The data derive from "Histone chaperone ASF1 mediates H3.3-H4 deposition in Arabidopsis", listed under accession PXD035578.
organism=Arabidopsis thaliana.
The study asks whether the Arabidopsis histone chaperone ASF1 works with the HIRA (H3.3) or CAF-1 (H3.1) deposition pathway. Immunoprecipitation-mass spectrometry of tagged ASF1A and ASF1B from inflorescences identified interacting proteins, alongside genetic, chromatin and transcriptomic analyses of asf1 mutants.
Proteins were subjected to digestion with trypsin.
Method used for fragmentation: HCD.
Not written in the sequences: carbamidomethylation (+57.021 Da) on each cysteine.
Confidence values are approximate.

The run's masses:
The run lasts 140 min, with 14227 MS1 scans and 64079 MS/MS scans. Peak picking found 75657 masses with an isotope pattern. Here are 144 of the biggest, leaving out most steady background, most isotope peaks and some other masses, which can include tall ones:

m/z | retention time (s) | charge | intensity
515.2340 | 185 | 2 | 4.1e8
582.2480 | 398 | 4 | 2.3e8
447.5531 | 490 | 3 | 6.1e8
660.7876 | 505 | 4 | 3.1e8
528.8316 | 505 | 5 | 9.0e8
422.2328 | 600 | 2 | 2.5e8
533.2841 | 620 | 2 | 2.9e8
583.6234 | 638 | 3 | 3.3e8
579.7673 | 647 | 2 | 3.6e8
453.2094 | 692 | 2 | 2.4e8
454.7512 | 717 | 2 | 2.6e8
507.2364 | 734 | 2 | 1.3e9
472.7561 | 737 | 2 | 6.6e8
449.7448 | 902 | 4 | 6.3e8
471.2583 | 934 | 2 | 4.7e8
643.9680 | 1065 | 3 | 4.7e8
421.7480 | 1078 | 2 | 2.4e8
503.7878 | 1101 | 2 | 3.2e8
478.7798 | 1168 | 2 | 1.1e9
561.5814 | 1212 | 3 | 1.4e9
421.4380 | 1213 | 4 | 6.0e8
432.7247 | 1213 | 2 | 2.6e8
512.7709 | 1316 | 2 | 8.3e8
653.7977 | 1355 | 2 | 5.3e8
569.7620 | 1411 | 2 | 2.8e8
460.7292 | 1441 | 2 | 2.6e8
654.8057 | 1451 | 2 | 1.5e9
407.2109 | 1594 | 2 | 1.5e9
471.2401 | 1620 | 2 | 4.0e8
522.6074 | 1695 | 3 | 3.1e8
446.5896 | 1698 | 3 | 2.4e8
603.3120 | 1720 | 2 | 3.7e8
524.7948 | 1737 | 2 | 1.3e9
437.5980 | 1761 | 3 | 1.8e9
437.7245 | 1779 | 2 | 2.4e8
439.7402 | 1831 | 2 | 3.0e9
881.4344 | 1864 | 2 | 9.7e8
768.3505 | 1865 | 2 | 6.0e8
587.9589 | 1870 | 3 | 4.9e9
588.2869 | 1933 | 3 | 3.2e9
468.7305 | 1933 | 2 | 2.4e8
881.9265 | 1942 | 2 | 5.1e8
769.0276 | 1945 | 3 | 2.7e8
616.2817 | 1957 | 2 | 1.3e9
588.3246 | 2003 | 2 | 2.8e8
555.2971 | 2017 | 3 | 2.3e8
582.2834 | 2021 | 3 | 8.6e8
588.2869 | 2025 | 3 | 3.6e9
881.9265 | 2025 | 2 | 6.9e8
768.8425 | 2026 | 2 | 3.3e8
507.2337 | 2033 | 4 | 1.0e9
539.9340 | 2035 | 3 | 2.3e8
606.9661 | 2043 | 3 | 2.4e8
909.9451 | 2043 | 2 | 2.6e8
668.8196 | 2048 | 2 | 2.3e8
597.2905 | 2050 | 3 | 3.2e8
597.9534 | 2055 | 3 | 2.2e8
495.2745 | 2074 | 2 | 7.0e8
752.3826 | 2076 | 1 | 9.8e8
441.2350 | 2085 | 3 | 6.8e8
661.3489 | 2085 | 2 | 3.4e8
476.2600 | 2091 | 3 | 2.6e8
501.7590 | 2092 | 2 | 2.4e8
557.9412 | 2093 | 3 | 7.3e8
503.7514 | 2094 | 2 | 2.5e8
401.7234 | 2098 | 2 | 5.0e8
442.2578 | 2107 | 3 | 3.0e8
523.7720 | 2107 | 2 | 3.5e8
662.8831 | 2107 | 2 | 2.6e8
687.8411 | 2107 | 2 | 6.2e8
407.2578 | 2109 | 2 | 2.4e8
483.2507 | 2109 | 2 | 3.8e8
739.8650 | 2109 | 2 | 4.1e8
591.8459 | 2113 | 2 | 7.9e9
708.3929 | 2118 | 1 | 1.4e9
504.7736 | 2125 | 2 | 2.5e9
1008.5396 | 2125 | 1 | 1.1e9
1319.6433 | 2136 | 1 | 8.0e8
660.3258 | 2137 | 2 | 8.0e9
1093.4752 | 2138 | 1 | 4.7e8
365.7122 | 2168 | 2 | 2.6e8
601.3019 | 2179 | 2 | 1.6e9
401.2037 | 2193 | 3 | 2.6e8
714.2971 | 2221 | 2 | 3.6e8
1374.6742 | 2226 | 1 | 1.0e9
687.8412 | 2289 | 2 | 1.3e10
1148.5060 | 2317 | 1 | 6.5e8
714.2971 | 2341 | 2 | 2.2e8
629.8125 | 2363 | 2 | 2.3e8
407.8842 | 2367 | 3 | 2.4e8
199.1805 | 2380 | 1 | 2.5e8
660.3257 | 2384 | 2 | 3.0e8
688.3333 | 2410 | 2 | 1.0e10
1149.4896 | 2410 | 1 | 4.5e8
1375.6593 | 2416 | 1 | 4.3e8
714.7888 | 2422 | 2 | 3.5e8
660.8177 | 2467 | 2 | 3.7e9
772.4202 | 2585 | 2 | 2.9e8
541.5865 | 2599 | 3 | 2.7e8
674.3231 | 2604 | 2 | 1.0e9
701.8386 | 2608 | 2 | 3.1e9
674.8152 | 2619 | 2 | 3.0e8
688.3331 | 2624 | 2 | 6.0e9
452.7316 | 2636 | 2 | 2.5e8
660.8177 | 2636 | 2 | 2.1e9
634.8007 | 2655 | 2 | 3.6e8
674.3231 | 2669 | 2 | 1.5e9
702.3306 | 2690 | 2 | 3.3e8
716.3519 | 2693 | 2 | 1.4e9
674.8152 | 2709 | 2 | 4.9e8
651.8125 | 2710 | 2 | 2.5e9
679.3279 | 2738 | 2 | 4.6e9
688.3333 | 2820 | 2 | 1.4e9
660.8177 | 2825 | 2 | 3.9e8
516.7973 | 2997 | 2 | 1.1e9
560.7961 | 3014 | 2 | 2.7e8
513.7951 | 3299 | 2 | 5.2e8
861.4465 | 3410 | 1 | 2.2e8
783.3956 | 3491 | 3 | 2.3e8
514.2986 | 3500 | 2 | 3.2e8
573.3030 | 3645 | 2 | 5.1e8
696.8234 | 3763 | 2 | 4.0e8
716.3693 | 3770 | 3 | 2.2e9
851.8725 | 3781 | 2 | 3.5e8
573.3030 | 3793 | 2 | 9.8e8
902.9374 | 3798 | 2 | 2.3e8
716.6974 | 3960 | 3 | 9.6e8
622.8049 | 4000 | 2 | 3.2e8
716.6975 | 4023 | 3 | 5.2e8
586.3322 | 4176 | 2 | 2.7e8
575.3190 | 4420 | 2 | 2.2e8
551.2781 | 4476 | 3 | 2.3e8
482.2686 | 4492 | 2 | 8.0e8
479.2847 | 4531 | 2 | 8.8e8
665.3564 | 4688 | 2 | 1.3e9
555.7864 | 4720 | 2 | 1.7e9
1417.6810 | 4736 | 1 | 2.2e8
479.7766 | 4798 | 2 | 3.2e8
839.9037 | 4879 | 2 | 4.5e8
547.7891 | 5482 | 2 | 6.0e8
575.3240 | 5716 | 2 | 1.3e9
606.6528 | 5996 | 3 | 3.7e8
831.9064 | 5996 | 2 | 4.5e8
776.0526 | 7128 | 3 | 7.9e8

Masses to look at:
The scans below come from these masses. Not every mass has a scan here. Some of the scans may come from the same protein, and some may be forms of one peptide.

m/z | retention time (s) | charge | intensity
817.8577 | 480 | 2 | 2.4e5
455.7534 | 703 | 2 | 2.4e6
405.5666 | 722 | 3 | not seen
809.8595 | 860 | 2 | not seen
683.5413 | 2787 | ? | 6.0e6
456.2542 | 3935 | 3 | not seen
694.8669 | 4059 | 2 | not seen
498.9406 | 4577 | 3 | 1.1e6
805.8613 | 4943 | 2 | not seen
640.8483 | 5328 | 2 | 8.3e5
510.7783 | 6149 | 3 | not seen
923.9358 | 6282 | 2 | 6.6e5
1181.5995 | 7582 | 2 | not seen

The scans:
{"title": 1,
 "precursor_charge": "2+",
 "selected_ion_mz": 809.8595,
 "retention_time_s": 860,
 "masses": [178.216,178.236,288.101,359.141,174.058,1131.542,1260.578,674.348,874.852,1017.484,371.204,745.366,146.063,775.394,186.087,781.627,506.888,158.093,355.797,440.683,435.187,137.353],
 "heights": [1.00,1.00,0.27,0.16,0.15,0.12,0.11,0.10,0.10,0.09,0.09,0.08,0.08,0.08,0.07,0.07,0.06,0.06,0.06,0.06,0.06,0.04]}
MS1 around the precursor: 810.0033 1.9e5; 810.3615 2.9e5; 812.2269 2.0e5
Likeliest peptide: [Acetyl]-MNAENNQTTTTHSK (prob. 0.99)
From: AT1G76440 protein (F14G6.4, Q9S842)
Annotated peaks:
y3 371.204
y6 674.348
y7 775.394
y9 1017.484
y10 1131.542
y11 1260.578
b1 174.058
b2 288.101
b3 359.141
a1 146.063

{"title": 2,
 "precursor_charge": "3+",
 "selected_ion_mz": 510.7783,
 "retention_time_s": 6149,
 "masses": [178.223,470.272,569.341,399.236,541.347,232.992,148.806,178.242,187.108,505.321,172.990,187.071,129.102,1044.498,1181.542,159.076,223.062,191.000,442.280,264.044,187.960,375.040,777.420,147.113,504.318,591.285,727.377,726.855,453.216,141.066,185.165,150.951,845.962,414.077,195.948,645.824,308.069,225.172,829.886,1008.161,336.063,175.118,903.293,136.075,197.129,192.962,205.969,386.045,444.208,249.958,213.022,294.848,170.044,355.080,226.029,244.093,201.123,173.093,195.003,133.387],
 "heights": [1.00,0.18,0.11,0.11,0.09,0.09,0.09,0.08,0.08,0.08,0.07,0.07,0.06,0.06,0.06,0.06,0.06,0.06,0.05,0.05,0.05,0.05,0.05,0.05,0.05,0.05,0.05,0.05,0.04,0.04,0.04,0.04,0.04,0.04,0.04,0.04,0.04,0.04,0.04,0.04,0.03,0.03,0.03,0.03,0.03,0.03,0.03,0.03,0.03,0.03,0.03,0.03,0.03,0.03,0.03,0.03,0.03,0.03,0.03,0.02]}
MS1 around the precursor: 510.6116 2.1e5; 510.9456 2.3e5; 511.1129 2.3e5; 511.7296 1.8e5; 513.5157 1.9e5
Likeliest peptide: no peptide assigned

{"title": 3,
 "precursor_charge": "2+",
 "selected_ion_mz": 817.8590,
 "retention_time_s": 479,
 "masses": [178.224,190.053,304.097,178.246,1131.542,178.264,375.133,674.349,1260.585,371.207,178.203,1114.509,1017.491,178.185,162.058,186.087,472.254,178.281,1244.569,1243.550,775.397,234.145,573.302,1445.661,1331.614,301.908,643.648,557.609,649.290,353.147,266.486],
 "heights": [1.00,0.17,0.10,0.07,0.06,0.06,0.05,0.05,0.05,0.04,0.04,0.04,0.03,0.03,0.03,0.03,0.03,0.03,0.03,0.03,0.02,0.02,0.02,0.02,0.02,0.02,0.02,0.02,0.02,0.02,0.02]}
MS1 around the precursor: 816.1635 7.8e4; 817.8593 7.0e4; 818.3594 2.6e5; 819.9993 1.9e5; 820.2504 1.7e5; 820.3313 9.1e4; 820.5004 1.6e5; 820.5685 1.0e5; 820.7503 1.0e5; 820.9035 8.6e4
Compared with scan 1, the neutral mass is about 16.00 Da heavier. The peaks in common include that scan's y3, y6, y7, y9, y10 and y11. Shifted by that mass: that scan's b1 to 190.053, b2 to 304.097, b3 to 375.133.
Likeliest peptide: [Acetyl]-M[Oxidation]NAENNQTTTTHSK (prob. 0.99)
From: AT1G76440 protein (F14G6.4, Q9S842)
Annotated peaks:
y2 234.145
y3 371.207
y4 472.254
y5 573.302
y6 674.349
y7 775.397
y9 1017.491
y10 1131.542
y11 1260.585
y12 1331.614
y13 1445.661
b1 190.053
b2 304.097
b3 375.133
y10-NH3 1114.509
y11-NH3 1243.550
a1 162.058

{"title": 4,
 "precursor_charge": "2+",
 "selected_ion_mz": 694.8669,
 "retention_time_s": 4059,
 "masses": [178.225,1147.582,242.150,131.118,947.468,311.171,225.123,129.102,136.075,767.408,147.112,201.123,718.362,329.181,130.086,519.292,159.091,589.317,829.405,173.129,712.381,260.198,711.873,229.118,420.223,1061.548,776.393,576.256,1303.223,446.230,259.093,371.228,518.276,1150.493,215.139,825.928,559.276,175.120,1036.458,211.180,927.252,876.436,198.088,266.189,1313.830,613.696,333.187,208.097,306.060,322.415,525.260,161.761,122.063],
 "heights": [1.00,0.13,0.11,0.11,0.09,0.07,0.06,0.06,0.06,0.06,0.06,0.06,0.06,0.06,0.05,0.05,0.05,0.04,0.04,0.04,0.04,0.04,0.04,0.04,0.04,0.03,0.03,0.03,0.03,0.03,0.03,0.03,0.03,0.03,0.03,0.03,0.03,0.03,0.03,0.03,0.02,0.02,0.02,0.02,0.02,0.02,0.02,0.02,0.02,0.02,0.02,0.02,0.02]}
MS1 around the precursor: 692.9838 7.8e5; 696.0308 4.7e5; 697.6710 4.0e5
Likeliest peptide: LQSITQEAEELK (prob. 0.99)
From: Putative WEB family protein At1g65010, chloroplastic (At1g65010, F4I8B9)
Annotated peaks:
y1 147.112
y2 260.198
y4 518.276
y5 589.317
y6 718.362
y8 947.468
y10 1147.582
b2 242.150
b3 329.181
y1-H2O 129.102
y1-NH3 130.086
y3-H2O 371.228
b2-NH3 225.123
b3-H2O 311.171

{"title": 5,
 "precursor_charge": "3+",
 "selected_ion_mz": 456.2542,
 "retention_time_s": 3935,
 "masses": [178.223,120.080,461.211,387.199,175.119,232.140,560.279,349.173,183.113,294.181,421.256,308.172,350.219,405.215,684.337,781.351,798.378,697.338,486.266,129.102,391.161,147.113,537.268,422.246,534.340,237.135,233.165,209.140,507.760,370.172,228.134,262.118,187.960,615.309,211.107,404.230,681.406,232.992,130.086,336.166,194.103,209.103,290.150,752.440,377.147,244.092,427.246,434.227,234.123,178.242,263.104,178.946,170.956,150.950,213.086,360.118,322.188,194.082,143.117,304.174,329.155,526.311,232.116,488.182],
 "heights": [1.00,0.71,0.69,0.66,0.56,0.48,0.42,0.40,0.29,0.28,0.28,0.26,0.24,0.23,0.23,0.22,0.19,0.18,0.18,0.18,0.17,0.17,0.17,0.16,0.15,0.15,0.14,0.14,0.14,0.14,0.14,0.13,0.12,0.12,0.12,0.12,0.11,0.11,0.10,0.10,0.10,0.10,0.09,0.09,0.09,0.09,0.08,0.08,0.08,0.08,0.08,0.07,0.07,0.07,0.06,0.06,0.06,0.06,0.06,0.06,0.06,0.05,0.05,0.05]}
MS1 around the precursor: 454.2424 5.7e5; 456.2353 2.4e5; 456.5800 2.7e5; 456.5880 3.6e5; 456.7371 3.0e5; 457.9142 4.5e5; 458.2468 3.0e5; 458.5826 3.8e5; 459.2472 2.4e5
Likeliest peptide: IVHALFAEVPDR (prob. 0.99)
From: Large ribosomal subunit protein bL17c (RPL17, Q9M385)
Annotated peaks:
y1 175.119
y3 387.199
y3^2+ 194.103
y4 486.266
y5 615.309
b3 350.219
b4 421.256
b5 534.340
b6 681.406
b7 752.440
y3-NH3 370.172
internal VHA 308.172
internal HAL 322.188
F immonium 120.080

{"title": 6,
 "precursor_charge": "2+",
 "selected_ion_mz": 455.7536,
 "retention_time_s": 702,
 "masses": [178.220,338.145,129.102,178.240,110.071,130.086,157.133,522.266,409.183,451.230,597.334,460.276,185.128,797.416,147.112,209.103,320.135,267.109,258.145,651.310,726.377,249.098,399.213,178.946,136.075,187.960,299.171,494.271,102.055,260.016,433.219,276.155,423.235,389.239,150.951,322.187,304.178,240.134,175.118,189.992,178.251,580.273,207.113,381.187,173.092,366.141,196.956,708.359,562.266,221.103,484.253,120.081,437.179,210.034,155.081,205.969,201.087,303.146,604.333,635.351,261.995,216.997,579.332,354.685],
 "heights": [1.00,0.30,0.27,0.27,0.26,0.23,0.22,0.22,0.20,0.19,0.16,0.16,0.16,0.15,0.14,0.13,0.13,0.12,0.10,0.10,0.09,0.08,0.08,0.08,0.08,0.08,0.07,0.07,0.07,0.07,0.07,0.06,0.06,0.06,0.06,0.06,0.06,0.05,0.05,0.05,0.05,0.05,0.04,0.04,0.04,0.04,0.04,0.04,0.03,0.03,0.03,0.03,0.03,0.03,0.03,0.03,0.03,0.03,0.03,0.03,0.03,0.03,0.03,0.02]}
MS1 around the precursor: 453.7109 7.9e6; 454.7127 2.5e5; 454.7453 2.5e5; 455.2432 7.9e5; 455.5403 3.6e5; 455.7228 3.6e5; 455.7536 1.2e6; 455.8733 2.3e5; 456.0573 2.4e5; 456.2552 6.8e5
Likeliest peptide: IAEIHAEK (prob. 0.95)
From: Putative WEB family protein At1g65010, chloroplastic (At1g65010, F4I8B9)
Annotated peaks:
y1 147.112
y2 276.155
y4 484.253
y5 597.334
y5^2+ 299.171
y6 726.377
y7 797.416
y7^2+ 399.213
b2 185.128
b6 635.351
y1-H2O 129.102
y1-NH3 130.086
y2-H2O 258.145
y6-H2O 708.359
y6-H2O^2+ 354.685
a2 157.133
internal HAE-H2O 320.135
internal IHA 322.187
internal HAE 338.145
internal AEIH 451.230
E immonium 102.055
H immonium 110.071

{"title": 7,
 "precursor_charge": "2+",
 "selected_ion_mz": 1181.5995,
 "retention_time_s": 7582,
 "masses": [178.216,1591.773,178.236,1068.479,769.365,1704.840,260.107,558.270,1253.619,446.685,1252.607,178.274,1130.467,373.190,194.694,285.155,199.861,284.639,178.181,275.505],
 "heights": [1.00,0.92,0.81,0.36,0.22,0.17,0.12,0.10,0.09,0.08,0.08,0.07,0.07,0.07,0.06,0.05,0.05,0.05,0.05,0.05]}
Likeliest peptide: VCIQGVIPEIAIPSDTGCLYR isolated at M+1 (prob. 0.90)
From: AT1G76440 protein (F14G6.4, Q9S842)
Annotated peaks:
y6 769.365
y9 1068.479
y11 1252.607
y14 1591.773
y15 1704.840
b2 260.107
b3 373.190
b5 558.270
internal QGV 285.155
y11 M+1 1253.619

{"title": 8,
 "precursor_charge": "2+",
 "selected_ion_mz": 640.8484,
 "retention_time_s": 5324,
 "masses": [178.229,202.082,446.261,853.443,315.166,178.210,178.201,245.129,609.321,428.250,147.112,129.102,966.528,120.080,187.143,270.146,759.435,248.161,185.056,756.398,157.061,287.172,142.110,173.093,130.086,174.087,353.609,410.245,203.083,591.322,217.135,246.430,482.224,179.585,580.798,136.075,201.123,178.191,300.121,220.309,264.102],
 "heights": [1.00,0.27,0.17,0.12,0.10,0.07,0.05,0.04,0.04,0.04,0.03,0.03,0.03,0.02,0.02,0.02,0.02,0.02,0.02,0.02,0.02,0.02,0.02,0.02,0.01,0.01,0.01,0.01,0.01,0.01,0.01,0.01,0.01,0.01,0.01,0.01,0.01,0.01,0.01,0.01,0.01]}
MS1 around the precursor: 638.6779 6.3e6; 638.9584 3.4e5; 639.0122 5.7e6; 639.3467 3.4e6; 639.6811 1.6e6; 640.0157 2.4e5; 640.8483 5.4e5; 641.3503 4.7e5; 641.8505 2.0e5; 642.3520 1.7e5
Likeliest peptide: SNILPFYPTTK (prob. 0.99)
From: glucan endo-1,3-beta-D-glucosidase (Q8LB06)
Annotated peaks:
y1 147.112
y2 248.161
y4 446.261
y5 609.321
y6 756.398
y7 853.443
y8 966.528
b2 202.082
b3 315.166
b4 428.250
y1-H2O 129.102
y1-NH3 130.086
b2-NH3 185.056
a2 174.087
a3 287.172
F immonium 120.080
Y immonium 136.075

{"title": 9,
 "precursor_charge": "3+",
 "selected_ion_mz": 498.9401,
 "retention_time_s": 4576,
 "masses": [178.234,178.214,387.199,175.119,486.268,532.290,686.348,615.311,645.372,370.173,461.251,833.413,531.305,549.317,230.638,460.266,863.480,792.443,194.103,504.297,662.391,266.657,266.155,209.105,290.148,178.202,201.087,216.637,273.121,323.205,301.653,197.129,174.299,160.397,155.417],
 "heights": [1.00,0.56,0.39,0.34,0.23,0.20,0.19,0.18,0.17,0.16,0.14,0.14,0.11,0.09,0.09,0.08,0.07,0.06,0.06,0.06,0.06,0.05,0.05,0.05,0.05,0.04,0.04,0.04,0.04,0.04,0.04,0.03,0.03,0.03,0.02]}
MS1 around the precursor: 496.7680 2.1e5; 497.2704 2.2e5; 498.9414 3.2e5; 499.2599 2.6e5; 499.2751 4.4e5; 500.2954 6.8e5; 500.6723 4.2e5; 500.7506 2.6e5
Relative to scan 5, this peptide measures about 128.06 Da heavier. Recurring here: scan 5's y1, y3, y3^2+, y4 and y5. Shifted by that mass: scan 5's b4 to 549.317 (b5 here), b5 to 662.391 (b6 here).
Likeliest peptide: QIVHALFAEVPDR (prob. 0.99)
From: Large ribosomal subunit protein bL17c (RPL17, Q9M385)
Annotated peaks:
y1 175.119
y2 290.148
y3 387.199
y3^2+ 194.103
y4 486.268
y5 615.311
y6 686.348
y7 833.413
b5 549.317
b6 662.391
y2-NH3 273.121
y3-NH3 370.173
b3-H2O 323.205
b4-H2O 460.266
b4-NH3 461.251
b4-H2O^2+ 230.638
b5-H2O 531.305
b5-NH3 532.290
b5-H2O^2+ 266.155
b6-NH3 645.372
b7-NH3 792.443
b8-NH3 863.480
internal VP 197.129
internal AE 201.087
internal HA 209.105

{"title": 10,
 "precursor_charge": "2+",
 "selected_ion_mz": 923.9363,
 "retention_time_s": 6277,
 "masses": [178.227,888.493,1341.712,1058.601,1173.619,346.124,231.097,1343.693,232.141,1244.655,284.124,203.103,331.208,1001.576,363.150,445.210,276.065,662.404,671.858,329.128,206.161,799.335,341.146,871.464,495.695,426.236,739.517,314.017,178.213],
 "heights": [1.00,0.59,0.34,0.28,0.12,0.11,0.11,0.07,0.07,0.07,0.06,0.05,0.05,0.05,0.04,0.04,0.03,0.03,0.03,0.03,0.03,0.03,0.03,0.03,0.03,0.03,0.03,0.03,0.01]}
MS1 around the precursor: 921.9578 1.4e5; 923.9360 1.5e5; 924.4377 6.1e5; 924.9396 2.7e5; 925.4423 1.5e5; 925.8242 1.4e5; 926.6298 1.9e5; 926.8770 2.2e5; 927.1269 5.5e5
Likeliest peptide: TEDCPADGLPEFALVGR (prob. 0.99)
From: hypothetical protein (AN1_LOCUS21945, A0A654G0L5)
Annotated peaks:
y2 232.141
y3 331.208
y6 662.404
y8 888.493
y9 1001.576
y10 1058.601
y11 1173.619
y12 1244.655
y13 1341.712
b2 231.097
b3 346.124
y8-NH3 871.464
a2 203.103
internal DC 276.065
internal PAD 284.124
internal CPA 329.128
internal PADG 341.146
internal PEFA 445.210

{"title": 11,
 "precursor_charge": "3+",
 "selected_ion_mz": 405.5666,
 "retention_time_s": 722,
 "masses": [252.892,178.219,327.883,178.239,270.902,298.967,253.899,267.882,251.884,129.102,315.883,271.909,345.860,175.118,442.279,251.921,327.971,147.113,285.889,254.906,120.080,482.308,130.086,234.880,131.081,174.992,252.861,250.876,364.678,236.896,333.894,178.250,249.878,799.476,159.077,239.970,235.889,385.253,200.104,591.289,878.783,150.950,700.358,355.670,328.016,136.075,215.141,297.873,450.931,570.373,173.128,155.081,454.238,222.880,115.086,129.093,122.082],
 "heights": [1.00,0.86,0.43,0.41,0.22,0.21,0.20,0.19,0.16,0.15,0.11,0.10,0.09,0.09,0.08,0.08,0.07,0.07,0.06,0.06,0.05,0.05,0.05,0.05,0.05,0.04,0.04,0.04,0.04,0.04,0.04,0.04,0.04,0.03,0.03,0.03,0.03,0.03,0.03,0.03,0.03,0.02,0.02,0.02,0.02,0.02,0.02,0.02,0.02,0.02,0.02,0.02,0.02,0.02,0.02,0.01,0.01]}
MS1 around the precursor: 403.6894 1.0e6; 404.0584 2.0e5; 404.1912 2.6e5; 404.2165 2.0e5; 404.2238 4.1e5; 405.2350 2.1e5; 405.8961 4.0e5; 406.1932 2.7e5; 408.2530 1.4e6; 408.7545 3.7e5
Likeliest peptide: ASSAVTQKPGIR (prob. 0.90)
From: Zinc finger CCCH domain-containing protein 12 (At1g32360, Q9LQM3)
Annotated peaks:
y1 175.118
y4 442.279
y5 570.373
y7 799.476
b2 159.077
a2 131.081

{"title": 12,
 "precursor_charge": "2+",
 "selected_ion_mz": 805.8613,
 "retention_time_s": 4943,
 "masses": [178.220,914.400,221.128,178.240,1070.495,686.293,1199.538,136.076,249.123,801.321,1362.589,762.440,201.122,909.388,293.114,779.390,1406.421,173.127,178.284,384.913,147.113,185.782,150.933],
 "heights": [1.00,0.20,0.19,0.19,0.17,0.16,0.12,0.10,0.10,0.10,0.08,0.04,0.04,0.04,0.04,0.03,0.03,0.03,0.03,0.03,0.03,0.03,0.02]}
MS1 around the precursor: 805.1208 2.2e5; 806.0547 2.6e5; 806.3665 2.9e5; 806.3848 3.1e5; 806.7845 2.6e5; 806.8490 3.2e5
Likeliest peptide: TFYEGVIDSYCTR (prob. 0.99)
From: Sister chromatid cohesion protein PDS5 homolog D (PDS5D, A8MRD9)
Annotated peaks:
y5 686.293
y6 801.321
y7 914.400
y9 1070.495
y10 1199.538
y11 1362.589
b2 249.123
a2 221.128
internal YE 293.114
Y immonium 136.076

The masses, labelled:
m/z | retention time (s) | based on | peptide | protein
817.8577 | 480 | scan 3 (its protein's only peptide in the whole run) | [Acetyl]-M[Oxidation]NAENNQTTTTHSK | F14G6.4 (rests on one peptide)
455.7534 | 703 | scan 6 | IAEIHAEK | At1g65010
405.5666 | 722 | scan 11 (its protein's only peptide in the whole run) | ASSAVTQKPGIR | At1g32360 (rests on one peptide)
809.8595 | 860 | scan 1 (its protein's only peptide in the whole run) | [Acetyl]-MNAENNQTTTTHSK | F14G6.4 (rests on one peptide)
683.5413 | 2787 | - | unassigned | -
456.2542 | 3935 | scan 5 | IVHALFAEVPDR | RPL17
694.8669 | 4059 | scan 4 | LQSITQEAEELK | At1g65010
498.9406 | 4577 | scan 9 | QIVHALFAEVPDR | RPL17
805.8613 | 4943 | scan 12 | TFYEGVIDSYCTR | PDS5D
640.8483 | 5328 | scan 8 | SNILPFYPTTK | glucan endo-1,3-beta-D-glucosidase (Q8LB06)
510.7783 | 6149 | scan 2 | unassigned | -
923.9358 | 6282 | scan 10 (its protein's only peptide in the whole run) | TEDCPADGLPEFALVGR | hypothetical protein (A0A654G0L5) (rests on one peptide)
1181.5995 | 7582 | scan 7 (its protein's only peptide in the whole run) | VCIQGVIPEIAIPSDTGCLYR isolated at M+1 | F14G6.4 (rests on one peptide)

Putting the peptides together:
- Scans 1, 3 and 7: 2 peptides of AT1G76440 protein (F14G6.4, Q9S842). These scans cover residues 1-14 and 72-92 of its 143 residues.
- Scans 4 and 6: 2 peptides of Putative WEB family protein At1g65010, chloroplastic (At1g65010, F4I8B9). These scans cover residues 220-227 and 663-674 of its 1345 residues.
- Scans 5 and 9: 2 peptides of Large ribosomal subunit protein bL17c (RPL17, Q9M385). These scans cover residues 169-181 of its 211 residues.